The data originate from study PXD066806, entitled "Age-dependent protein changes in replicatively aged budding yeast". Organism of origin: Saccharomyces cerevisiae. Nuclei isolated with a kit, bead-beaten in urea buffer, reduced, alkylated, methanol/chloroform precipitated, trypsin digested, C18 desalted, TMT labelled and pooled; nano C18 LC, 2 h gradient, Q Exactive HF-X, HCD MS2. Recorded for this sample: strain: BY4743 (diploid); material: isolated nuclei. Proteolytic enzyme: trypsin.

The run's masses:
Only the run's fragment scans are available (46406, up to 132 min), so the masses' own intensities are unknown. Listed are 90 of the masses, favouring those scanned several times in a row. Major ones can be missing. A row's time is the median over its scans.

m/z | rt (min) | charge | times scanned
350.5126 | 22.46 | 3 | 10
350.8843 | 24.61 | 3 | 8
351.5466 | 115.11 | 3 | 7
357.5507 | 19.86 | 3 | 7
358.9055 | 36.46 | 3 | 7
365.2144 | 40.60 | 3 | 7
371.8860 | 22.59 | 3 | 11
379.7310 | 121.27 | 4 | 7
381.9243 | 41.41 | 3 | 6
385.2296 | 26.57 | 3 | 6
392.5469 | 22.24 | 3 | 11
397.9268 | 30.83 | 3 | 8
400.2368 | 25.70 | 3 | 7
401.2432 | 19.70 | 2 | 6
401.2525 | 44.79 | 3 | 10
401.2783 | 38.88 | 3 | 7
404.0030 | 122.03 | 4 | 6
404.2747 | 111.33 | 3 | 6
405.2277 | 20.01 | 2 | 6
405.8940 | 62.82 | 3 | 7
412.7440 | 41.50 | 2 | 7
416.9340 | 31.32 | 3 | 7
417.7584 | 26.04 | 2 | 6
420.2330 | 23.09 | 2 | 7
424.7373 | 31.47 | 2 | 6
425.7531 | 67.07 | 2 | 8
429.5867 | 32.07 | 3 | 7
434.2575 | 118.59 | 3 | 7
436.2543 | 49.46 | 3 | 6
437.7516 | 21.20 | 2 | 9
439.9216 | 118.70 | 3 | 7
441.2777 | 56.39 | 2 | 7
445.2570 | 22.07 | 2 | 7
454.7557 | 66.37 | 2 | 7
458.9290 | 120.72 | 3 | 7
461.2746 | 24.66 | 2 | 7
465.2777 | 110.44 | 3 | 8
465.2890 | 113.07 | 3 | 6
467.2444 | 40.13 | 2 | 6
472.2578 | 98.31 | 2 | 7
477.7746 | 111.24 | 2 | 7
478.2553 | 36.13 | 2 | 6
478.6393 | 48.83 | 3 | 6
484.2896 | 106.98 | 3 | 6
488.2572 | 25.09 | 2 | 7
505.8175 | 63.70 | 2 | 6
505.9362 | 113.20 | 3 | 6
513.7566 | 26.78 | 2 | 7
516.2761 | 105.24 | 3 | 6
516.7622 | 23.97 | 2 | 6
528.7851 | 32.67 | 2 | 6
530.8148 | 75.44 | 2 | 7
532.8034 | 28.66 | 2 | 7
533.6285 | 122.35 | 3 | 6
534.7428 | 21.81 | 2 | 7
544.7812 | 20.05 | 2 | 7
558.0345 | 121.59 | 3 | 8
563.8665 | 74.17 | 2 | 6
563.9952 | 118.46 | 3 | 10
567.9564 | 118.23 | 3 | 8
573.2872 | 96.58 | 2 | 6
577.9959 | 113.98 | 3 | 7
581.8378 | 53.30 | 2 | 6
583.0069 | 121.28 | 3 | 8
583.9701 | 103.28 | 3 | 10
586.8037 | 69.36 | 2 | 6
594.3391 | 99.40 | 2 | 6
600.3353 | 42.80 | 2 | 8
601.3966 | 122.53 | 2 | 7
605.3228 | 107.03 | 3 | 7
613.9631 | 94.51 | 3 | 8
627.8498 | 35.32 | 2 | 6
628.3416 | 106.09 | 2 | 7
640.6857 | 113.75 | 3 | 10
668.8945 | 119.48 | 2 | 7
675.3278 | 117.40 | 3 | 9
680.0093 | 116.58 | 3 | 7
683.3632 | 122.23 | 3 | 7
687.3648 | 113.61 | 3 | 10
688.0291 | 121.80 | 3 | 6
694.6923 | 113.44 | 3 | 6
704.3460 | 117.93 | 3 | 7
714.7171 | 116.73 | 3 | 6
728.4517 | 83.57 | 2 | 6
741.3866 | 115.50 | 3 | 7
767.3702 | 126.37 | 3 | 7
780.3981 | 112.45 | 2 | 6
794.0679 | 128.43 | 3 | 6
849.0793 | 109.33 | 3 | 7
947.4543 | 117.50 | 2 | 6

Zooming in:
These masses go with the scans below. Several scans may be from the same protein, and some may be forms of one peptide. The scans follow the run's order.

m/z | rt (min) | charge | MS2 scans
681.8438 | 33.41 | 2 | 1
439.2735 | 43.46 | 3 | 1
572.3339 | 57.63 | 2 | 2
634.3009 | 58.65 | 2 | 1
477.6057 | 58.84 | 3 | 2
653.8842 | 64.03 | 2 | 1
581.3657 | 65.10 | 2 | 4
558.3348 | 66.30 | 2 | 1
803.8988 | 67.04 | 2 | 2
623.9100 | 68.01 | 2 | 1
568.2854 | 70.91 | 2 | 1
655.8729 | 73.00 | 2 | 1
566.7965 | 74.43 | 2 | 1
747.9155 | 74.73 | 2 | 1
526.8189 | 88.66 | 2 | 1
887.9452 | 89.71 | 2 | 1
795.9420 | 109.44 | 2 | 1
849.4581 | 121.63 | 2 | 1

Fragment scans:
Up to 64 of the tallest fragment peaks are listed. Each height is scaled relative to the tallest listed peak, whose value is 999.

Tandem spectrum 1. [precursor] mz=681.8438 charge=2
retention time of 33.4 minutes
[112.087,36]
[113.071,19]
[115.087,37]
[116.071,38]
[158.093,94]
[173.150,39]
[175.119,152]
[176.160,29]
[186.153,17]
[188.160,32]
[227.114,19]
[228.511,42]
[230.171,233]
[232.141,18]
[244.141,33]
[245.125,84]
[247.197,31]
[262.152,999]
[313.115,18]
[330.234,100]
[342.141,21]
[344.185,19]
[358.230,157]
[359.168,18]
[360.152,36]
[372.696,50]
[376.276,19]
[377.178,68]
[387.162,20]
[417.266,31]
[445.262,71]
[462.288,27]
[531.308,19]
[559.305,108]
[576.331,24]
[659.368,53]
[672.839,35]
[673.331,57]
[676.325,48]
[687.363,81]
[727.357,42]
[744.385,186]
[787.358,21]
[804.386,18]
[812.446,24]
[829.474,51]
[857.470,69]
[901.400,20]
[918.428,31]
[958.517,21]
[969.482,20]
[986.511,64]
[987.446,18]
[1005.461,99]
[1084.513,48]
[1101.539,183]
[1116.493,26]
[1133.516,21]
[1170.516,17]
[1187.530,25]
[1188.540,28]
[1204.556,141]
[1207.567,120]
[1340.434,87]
Explained peaks:
R-NH3 immonium	112.087
y1-NH3	158.093
y1	175.119
whole tag	230.171
y2-H2O	244.141
y2-NH3	245.125
y2	262.152
a1	330.234
b1	358.230
y3-H2O	359.168
y3-NH3	360.152
y3	377.178
int. SNQG	387.162
a2	417.266
b2	445.262
a3	531.308
b3	559.305
a4	659.368
precursor-H2O^2	672.839
precursor-NH3^2	673.331
y6	676.325
b4	687.363
b5-NH3	727.357
b5	744.385
y7-NH3	787.358
y7	804.386
a6	829.474
b6	857.470
y8-NH3	901.400
y8	918.428
a7	958.517
b7-NH3	969.482
b7	986.511
y9-H2O	987.446
y9	1005.461
b8-NH3	1084.513
b8	1101.539
Peptide: [TMT6plex]-QSNQGLEDSR
Confidence: confident
Lower-ranked matches: n/a

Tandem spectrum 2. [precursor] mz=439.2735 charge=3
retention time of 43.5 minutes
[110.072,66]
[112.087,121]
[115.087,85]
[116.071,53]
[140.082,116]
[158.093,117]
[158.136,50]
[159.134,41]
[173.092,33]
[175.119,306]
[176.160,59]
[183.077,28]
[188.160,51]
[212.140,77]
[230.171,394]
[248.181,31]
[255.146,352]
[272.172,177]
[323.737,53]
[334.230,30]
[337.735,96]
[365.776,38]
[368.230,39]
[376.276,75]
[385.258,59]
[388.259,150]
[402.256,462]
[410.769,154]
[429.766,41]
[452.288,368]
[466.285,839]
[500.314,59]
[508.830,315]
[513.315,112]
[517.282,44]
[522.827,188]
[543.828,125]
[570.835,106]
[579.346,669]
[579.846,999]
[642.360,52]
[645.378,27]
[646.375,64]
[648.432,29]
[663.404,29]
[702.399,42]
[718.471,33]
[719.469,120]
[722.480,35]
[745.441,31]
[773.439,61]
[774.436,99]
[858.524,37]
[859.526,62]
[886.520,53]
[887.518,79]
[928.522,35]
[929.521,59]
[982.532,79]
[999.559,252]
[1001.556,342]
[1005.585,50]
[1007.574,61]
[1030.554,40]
Explained peaks:
R-NH3 immonium	112.087
y1-NH3	158.093
y1	175.119
whole tag	230.171
y2-NH3	255.146
y2	272.172
b2^2	337.735
y3-NH3	368.230
y3	385.258
b3^2	402.256
b4^2	466.285
y6^2	500.314
y4	513.315
b5^2	522.827
y5	642.360
Peptide: [TMT6plex]-SK[TMT6plex]EQLPR
Confidence: confident
Lower-ranked matches: n/a

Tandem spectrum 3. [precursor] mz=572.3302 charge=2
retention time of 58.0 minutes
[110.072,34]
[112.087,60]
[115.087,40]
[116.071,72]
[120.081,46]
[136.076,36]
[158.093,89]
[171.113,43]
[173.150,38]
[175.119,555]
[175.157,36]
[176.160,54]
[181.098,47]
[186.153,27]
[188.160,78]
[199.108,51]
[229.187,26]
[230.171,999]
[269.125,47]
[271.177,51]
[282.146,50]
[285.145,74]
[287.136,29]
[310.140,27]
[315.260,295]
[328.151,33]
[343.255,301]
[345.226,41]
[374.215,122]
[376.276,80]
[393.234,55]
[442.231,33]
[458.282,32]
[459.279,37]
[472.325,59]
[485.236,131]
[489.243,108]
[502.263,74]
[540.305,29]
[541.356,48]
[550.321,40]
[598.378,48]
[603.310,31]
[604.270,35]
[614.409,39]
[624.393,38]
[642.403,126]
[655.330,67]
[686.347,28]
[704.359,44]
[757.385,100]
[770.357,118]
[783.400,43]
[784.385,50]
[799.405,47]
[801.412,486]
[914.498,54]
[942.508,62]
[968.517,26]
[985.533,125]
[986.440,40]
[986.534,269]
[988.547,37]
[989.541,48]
Explained peaks:
R-NH3 immonium	112.087
y1-NH3	158.093
y1	175.119
whole tag	230.171
y2-NH3	287.136
int. PTE-H2O	310.140
a1	315.260
int. PTE	328.151
b1	343.255
y4-NH3	485.236
y4	502.263
b3	541.356
y5	603.310
a4	614.409
b4-H2O	624.393
b4	642.403
y6-H2O	686.347
y6	704.359
y7-H2O	783.400
y7-NH3	784.385
y7	801.412
Peptide: [TMT6plex]-LPTTPTER
Confidence: confident
Lower-ranked matches: n/a

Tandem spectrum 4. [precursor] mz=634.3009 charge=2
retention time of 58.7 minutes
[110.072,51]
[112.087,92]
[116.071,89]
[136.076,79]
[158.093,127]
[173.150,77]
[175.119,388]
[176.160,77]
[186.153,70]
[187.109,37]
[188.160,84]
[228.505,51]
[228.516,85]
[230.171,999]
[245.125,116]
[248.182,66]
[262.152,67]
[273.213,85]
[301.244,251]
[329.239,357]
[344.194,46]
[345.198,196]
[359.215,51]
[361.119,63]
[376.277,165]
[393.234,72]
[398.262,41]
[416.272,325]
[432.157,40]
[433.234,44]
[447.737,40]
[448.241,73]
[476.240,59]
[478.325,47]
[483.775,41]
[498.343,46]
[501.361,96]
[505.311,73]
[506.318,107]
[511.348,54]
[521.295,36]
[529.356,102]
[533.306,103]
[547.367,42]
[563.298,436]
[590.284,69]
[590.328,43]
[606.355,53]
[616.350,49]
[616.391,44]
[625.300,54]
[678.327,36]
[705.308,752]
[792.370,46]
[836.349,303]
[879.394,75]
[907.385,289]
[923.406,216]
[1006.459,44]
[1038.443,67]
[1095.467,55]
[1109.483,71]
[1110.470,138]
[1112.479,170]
Explained peaks:
R-NH3 immonium	112.087
y1-NH3	158.093
y1	175.119
int. VS	187.109
whole tag	230.171
y2-NH3	245.125
y2	262.152
y3-NH3	344.194
b1	345.198
int. MND	361.119
int. NDMA	432.157
a2	448.241
b2	476.240
y5	563.298
b3	590.284
precursor-H2O^2	625.300
y6	678.327
b4	705.308
y7	792.370
b5	836.349
a6	879.394
b6	907.385
y8	923.406
b7	1006.459
Peptide: [TMT6plex]-DMNDMAVSR
Confidence: confident
Lower-ranked matches: n/a

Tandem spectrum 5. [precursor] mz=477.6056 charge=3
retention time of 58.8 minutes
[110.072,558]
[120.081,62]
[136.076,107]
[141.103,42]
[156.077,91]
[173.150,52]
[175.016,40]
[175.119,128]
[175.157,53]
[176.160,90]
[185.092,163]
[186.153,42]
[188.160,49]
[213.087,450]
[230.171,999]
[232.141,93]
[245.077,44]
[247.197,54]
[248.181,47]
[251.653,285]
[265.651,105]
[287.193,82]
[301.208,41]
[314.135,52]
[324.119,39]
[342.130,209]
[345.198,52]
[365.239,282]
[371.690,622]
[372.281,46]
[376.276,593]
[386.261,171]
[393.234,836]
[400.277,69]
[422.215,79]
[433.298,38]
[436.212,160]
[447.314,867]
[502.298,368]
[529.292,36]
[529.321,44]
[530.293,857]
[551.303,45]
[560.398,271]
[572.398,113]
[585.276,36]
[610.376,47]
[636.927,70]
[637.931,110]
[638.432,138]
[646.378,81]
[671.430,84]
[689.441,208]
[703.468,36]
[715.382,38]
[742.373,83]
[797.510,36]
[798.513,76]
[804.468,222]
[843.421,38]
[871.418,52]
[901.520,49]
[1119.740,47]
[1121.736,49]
Explained peaks:
H immonium	110.072
Y immonium	136.076
int. PD-CO	185.092
int. PD	213.087
whole tag	230.171
int. DE	245.077
b2^2	265.651
int. PDE-H2O	324.119
int. PDE	342.130
a1	365.239
b4^2	371.690
y1	376.276
b1	393.234
b5^2	436.212
y2	447.314
a2	502.298
b2	530.293
y3	560.398
y4-H2O	671.430
y4	689.441
b4	742.373
y5	804.468
a5	843.421
b5	871.418
y6	901.520
Peptide: [TMT6plex]-YHPDELAK[TMT6plex]
Confidence: confident
Lower-ranked matches: n/a

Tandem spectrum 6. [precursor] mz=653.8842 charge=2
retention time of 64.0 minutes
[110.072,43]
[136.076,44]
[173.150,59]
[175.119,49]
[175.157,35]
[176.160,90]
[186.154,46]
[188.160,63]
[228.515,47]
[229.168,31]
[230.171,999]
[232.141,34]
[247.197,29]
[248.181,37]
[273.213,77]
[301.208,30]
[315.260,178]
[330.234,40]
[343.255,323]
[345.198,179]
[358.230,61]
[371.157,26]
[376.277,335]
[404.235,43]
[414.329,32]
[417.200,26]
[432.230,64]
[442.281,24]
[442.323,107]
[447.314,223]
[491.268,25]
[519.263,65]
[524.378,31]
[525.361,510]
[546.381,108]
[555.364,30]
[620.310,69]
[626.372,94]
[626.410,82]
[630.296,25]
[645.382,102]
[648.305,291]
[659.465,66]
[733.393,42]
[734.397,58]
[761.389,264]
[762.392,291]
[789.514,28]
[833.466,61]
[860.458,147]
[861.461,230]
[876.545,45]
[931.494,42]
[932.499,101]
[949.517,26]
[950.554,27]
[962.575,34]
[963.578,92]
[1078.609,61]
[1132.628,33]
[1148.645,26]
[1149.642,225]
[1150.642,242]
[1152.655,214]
Explained peaks:
whole tag	230.171
y4^2	330.234
b1	345.198
y1	376.277
a2	404.235
int. SSEL	417.200
b2	432.230
y2	447.314
a3	491.268
b3	519.263
y3	546.381
a4	620.310
b4-H2O	630.296
b4	648.305
y4	659.465
a5	733.393
b5	761.389
b6	860.458
b7	931.494
y7	962.575
Peptide: [TMT6plex]-DSSELVAK[TMT6plex]
Confidence: confident
Lower-ranked matches: n/a

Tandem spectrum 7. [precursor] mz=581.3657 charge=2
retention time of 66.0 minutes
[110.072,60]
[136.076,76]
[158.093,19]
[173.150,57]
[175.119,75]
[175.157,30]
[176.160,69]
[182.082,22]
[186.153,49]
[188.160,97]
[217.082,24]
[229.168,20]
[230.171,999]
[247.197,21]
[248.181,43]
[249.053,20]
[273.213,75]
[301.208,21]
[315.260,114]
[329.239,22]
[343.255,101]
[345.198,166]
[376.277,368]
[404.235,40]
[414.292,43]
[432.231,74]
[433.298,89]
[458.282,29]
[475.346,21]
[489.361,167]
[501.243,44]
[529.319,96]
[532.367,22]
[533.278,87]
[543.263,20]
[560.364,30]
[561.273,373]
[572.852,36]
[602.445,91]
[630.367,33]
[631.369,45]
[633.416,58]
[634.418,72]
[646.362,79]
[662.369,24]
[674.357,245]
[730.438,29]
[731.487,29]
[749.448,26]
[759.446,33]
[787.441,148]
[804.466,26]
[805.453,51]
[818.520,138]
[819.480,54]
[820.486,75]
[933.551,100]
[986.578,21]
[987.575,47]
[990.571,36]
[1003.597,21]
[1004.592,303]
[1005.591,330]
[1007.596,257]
Explained peaks:
whole tag	230.171
a1	315.260
b1	343.255
y1	376.277
b2	414.292
y2	433.298
b3	529.319
y3	532.367
precursor-NH3^2	572.852
b4	630.367
y4	633.416
y5-H2O	730.438
y6	819.480
Peptide: [TMT6plex]-IADTVGK[TMT6plex]
Confidence: confident
Lower-ranked matches: n/a

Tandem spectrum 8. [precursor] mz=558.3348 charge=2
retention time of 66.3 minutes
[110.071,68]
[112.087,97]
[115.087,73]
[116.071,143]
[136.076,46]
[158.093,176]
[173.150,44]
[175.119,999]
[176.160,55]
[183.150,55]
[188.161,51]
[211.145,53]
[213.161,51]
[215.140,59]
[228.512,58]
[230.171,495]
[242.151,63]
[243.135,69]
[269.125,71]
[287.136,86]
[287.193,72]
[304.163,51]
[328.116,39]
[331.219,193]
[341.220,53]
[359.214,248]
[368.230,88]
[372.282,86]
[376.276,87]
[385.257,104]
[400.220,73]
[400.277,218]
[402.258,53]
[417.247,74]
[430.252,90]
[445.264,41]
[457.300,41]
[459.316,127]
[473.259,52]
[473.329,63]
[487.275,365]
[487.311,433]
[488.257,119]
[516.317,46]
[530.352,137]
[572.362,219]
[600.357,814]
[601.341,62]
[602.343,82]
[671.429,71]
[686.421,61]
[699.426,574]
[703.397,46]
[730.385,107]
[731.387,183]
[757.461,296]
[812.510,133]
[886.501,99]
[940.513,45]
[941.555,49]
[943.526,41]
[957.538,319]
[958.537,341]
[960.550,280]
Explained peaks:
R-NH3 immonium	112.087
y1-NH3	158.093
y1	175.119
int. IV	213.161
int. LE-CO	215.140
whole tag	230.171
int. AGI	242.151
int. LE	243.135
y2-NH3	287.136
y2	304.163
a1	331.219
int. AGIV	341.220
b1	359.214
y3-NH3	400.220
a2	402.258
y3	417.247
b2	430.252
b3	487.275
y4	516.317
a4	572.362
b4	600.357
a5	671.429
y6	686.421
b5	699.426
y7	757.461
b6	812.510
b7	941.555
Peptide: [TMT6plex]-EAGIVLER
Confidence: confident
Lower-ranked matches: n/a

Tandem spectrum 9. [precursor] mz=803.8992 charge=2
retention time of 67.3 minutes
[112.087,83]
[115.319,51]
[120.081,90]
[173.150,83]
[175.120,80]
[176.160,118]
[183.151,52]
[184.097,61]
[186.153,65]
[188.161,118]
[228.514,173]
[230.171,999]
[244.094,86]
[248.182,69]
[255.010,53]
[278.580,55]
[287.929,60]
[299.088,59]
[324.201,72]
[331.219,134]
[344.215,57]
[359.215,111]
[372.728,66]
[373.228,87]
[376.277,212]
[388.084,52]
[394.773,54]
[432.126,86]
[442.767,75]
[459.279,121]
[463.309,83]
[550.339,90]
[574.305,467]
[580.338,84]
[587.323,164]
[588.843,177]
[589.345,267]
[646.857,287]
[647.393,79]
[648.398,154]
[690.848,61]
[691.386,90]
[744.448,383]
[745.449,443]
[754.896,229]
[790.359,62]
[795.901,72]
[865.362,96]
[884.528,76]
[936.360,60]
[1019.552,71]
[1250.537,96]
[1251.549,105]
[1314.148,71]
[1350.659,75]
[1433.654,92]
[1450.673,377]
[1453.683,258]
Explained peaks: no assignments
Peptide: none found

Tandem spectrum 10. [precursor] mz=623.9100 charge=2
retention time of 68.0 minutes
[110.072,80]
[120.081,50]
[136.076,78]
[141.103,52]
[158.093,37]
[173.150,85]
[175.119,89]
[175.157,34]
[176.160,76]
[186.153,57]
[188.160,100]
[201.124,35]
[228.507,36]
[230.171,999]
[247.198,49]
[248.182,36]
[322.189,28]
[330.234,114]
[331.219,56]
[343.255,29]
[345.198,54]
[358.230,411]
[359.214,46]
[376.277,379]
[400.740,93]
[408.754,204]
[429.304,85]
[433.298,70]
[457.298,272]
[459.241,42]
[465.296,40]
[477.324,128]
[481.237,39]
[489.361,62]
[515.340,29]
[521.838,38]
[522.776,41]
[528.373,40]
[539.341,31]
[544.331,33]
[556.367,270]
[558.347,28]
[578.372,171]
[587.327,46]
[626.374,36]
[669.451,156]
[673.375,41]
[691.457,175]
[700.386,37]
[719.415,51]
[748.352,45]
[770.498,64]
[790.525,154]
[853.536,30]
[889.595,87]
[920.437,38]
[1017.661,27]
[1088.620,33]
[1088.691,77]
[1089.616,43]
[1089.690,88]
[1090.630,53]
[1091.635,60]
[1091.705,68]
Explained peaks:
whole tag	230.171
a1	330.234
b1	358.230
y1	376.277
a2	429.304
b2	457.298
y2	477.324
a3	528.373
b3-NH3	539.341
b3	556.367
y3	578.372
b4	669.451
y4	691.457
b5	770.498
y5	790.525
b6-H2O	853.536
y6	889.595
Peptide: [TMT6plex]-QVVLTTK[TMT6plex]
Confidence: confident
Lower-ranked matches: n/a

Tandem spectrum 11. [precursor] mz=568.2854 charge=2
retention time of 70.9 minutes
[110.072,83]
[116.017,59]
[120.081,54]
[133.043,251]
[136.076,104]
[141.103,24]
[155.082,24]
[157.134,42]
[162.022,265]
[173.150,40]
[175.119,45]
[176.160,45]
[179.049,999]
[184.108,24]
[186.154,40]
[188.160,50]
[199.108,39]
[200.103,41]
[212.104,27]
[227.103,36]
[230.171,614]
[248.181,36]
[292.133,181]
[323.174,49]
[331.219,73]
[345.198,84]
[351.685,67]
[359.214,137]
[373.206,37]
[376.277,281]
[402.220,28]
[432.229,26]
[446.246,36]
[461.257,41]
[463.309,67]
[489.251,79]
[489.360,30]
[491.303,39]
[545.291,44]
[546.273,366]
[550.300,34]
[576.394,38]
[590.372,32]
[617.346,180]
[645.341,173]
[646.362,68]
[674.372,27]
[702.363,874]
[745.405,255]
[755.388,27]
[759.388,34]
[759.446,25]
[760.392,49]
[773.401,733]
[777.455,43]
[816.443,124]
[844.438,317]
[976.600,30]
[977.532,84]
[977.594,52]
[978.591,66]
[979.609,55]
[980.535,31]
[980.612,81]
Explained peaks:
C(cam) immonium	133.043
y1	179.049
int. GAA	200.103
whole tag	230.171
y2	292.133
b1	345.198
b2	402.220
a3	461.257
b3	489.251
b4	546.273
a5	617.346
b5	645.341
a6	674.372
b6	702.363
a7	745.405
b7-H2O	755.388
b7	773.401
a8	816.443
b8	844.438
Peptide: [TMT6plex]-DGSGVGAALC[Carbamidomethyl]
Confidence: confident
Lower-ranked matches: n/a

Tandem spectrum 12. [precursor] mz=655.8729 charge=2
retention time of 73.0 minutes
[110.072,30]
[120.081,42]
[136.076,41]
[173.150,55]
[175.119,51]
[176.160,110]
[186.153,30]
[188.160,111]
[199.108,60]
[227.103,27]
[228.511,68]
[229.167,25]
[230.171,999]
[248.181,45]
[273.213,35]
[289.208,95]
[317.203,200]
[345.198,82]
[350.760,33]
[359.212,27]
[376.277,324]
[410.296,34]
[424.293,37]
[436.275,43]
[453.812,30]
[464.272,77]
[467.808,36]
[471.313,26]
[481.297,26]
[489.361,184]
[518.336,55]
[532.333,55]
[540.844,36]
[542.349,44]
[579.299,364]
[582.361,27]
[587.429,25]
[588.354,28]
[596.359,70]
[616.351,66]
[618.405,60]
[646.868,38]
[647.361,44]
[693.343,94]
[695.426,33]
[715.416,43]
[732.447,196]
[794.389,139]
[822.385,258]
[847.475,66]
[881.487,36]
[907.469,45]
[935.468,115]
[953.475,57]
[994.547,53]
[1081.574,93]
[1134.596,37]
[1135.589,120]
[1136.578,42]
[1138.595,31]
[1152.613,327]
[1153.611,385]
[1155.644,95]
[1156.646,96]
Explained peaks:
F immonium	120.081
whole tag	230.171
a1	289.208
b1	317.203
y1	376.277
a2	436.275
b2	464.272
y2	489.361
b3	579.299
y3	618.405
precursor-H2O^2	646.868
precursor-NH3^2	647.361
b4	693.343
y4-NH3	715.416
y4	732.447
a5	794.389
b5	822.385
y5	847.475
a6	907.469
b6	935.468
y6	994.547
Peptide: [TMT6plex]-SFDNELK[TMT6plex]
Confidence: confident
Lower-ranked matches: n/a

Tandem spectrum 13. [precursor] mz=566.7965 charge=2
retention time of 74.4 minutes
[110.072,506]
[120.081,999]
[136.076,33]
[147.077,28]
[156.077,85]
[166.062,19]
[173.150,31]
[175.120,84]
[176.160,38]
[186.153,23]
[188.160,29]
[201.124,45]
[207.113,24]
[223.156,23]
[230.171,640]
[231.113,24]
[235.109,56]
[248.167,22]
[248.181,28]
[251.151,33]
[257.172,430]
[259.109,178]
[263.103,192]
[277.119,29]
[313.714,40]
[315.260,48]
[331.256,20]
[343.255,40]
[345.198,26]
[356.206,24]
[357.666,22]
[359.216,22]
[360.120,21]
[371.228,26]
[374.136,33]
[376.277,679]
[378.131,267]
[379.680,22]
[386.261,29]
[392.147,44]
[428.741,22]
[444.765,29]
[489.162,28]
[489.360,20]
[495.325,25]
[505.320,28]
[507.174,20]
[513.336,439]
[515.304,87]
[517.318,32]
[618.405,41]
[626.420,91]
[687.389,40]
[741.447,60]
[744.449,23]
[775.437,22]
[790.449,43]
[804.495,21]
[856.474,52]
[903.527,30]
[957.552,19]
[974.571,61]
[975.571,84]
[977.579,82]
Explained peaks:
H immonium	110.072
F immonium	120.081
int. LH-CO	223.156
whole tag	230.171
int. FD-CO	235.109
int. LH	251.151
b2-H2O	259.109
int. FD	263.103
b2	277.119
y4^2	371.228
b3-H2O	374.136
y1	376.277
int. FDD	378.131
b3	392.147
y5^2	428.741
b4-H2O	489.162
y2-H2O	495.325
b4	507.174
y2	513.336
y3	626.420
y4	741.447
y5	856.474
Peptide: [Acetyl]-SFDDLHK[TMT6plex]
Confidence: confident
Lower-ranked matches: n/a

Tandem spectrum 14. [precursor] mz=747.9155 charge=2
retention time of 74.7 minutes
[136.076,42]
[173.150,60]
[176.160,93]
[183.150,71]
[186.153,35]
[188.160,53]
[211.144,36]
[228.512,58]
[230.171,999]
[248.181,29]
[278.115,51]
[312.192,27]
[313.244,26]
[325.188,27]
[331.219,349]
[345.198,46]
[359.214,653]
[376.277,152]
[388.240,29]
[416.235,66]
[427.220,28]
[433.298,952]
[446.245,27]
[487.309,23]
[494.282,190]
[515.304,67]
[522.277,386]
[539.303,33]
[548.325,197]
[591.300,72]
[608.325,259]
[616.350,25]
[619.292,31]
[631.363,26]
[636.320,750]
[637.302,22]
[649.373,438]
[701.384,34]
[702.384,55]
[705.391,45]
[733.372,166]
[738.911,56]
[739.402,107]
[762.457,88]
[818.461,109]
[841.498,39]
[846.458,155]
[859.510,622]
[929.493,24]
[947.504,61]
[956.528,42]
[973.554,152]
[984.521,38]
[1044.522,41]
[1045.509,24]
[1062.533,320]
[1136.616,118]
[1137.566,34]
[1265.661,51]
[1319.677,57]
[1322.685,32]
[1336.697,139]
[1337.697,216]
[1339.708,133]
Explained peaks:
Y immonium	136.076
int. PI-CO	183.150
int. PI	211.144
whole tag	230.171
int. YN	278.115
int. PIT	312.192
y4^2	325.188
a1	331.219
b1	359.214
y1	376.277
int. PITD	427.220
y2	433.298
a2	494.282
b2	522.277
y3	548.325
a3	608.325
b3-NH3	619.292
y4-H2O	631.363
b3	636.320
y4	649.373
b4	733.372
precursor-H2O^2	738.911
precursor-NH3^2	739.402
y5	762.457
a5	818.461
y6-H2O	841.498
b5	846.458
y6	859.510
b6-H2O	929.493
b6	947.504
y7-NH3	956.528
y7	973.554
b7-H2O	1044.522
b7-NH3	1045.509
b7	1062.533
y8	1136.616
Peptide: [TMT6plex]-EYNPITDGK[TMT6plex]
Confidence: confident
Lower-ranked matches: n/a

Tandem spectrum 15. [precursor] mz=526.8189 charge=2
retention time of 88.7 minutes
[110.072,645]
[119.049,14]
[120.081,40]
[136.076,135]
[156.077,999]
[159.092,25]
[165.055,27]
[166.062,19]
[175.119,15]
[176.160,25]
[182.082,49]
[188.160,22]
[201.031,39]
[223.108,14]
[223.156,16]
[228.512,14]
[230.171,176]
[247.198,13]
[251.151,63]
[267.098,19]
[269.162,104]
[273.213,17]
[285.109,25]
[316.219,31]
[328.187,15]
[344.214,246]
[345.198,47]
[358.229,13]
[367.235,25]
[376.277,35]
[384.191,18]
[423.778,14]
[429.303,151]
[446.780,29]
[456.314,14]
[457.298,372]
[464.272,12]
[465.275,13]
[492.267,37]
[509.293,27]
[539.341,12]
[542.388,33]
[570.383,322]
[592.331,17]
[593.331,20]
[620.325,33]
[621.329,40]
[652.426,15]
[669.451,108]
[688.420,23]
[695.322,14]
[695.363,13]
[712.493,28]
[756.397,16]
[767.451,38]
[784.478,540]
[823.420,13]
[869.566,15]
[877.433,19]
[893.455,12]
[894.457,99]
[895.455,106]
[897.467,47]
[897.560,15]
Explained peaks:
H immonium	110.072
y1	156.077
whole tag	230.171
y2-H2O	251.151
y2	269.162
a1	316.219
int. LVD	328.187
b1	344.214
y3	384.191
a2	429.303
b2	457.298
a3	542.388
b3	570.383
b4-NH3	652.426
b4	669.451
b5-NH3	767.451
b5	784.478
a6	869.566
b6	897.560
Peptide: [TMT6plex]-NILVDLH
Confidence: confident
Lower-ranked matches: n/a

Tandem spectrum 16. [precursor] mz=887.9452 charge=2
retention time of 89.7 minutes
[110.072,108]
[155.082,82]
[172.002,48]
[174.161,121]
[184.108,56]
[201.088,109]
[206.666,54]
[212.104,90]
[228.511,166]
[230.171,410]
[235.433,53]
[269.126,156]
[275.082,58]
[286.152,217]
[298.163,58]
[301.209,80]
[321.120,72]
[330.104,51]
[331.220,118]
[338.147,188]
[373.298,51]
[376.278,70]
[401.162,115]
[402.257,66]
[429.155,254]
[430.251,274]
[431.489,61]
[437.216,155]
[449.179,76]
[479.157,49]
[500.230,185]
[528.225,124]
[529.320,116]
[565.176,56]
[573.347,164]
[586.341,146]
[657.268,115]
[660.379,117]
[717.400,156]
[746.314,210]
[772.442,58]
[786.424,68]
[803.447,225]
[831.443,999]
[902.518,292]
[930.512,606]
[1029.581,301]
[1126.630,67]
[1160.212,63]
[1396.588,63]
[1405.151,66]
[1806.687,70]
Explained peaks:
y2-H2O	201.088
int. PGG	212.104
whole tag	230.171
int. PGGG	269.126
int. GGC[Carbamidomethyl]	275.082
b1	331.220
int. PGGGC[Carbamidomethyl]	429.155
int. PGGGC[Carbamidomethyl]V	528.225
b3	573.347
b4	660.379
b5	717.400
y8	746.314
a6	803.447
b6	831.443
a7	902.518
b7	930.512
b8	1029.581
b9	1126.630
Peptide: [TMT6plex]-TLESGNVVPGGGC[Carbamidomethyl]VEA
Confidence: confident
Lower-ranked matches: n/a

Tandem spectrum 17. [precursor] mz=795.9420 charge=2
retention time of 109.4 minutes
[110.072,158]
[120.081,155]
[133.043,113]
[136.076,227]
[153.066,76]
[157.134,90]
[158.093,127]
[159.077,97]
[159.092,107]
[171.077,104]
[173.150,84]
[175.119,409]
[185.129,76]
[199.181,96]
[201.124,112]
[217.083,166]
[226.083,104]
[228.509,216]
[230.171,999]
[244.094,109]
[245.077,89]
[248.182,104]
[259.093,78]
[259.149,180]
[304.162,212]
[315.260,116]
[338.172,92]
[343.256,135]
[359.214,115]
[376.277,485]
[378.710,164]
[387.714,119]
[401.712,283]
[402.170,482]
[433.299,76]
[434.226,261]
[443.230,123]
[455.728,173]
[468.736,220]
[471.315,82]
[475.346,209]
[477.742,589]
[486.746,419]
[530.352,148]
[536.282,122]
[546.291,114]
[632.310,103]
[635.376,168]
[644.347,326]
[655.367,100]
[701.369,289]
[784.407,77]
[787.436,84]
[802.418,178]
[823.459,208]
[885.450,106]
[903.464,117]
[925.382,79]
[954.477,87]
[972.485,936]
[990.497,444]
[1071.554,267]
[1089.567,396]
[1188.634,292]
Explained peaks:
y2-H2O	159.077
whole tag	230.171
b1	359.214
b4	644.347
b5	701.369
b6-H2O	784.407
precursor-NH3^2	787.436
b6	802.418
b7-H2O	885.450
b7	903.464
b8-H2O	972.485
b8	990.497
b9-H2O	1071.554
b9	1089.567
b10	1188.634
Peptide: [TMT6plex]-EIGDGTTSVVIIAS
Confidence: confident
Lower-ranked matches: n/a

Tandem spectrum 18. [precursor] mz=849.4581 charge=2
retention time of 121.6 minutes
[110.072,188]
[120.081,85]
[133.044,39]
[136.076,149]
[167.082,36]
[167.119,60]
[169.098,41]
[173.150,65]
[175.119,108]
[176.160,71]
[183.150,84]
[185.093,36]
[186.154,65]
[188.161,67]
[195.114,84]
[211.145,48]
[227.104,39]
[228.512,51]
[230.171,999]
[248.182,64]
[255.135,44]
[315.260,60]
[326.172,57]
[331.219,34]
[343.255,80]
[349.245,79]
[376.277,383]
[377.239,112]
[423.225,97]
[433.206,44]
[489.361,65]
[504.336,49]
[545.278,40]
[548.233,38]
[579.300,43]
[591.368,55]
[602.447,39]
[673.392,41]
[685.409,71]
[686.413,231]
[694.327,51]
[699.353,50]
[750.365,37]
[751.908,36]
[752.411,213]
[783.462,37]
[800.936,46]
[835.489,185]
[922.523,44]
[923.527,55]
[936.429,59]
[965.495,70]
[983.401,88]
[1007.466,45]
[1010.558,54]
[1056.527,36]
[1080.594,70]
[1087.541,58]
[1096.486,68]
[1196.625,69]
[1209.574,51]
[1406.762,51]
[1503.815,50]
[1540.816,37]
Explained peaks:
F immonium	120.081
C(cam) immonium	133.044
whole tag	230.171
a1	349.245
y1	376.277
b1	377.239
y2	489.361
b3	579.300
y3	602.447
b4	694.327
b6	983.401
b7	1096.486
b8	1209.574
Peptide: [TMT6plex]-FSDDEC[Carbamidomethyl]ILIK[TMT6plex]
Confidence: confident
Lower-ranked matches: n/a

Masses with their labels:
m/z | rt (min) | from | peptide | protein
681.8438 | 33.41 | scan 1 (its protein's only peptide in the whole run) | [TMT6plex]-QSNQGLEDSR | KEX1 (rests on one peptide)
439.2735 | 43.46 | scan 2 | [TMT6plex]-SK[TMT6plex]EQLPR | GLK1
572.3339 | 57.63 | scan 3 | [TMT6plex]-LPTTPTER | GLK1
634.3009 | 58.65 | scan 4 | [TMT6plex]-DMNDMAVSR | GET3
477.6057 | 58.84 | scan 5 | [TMT6plex]-YHPDELAK[TMT6plex] | GLK1
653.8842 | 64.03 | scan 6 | [TMT6plex]-DSSELVAK[TMT6plex] | TCP1
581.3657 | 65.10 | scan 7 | [TMT6plex]-IADTVGK[TMT6plex] | GLK1
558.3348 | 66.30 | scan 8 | [TMT6plex]-EAGIVLER | TCP1
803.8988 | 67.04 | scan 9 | not assigned | -
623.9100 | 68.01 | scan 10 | [TMT6plex]-QVVLTTK[TMT6plex] | TCP1
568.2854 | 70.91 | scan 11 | [TMT6plex]-DGSGVGAALC[Carbamidomethyl] | GLK1 (or a close relative)
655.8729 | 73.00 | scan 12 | [TMT6plex]-SFDNELK[TMT6plex] | GLK1 (or a close relative)
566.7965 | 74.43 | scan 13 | [Acetyl]-SFDDLHK[TMT6plex] | GLK1
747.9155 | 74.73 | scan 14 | [TMT6plex]-EYNPITDGK[TMT6plex] | GET3
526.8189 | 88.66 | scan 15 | [TMT6plex]-NILVDLH | GLK1 (or a close relative)
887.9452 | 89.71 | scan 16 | [TMT6plex]-TLESGNVVPGGGC[Carbamidomethyl]VEA | TCP1
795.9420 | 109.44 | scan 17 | [TMT6plex]-EIGDGTTSVVIIAS | TCP1
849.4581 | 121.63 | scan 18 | [TMT6plex]-FSDDEC[Carbamidomethyl]ILIK[TMT6plex] | TCP1

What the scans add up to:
- Scans 2, 3, 5, 7, 11, 12, 13 and 15: 8 peptides of Glucokinase-1 (GLK1, P17709). These scans cover residues 2-8, 143-150, 186-192, 292-298, 337-343, 354-360, 397-404 and 487-496 of its 500 residues. 3 of the peptides could also come from a close relative.
- Scans 4 and 14: 2 peptides of ATPase GET3 (GET3, Q12154). These scans cover residues 96-104 and 337-345 of its 354 residues.
- Scans 6, 8, 10, 16, 17 and 18: 6 peptides of T-complex protein 1 subunit alpha (TCP1, P12612). These scans cover residues 93-106, 277-284, 294-300, 366-375, 412-427 and 469-476 of its 559 residues.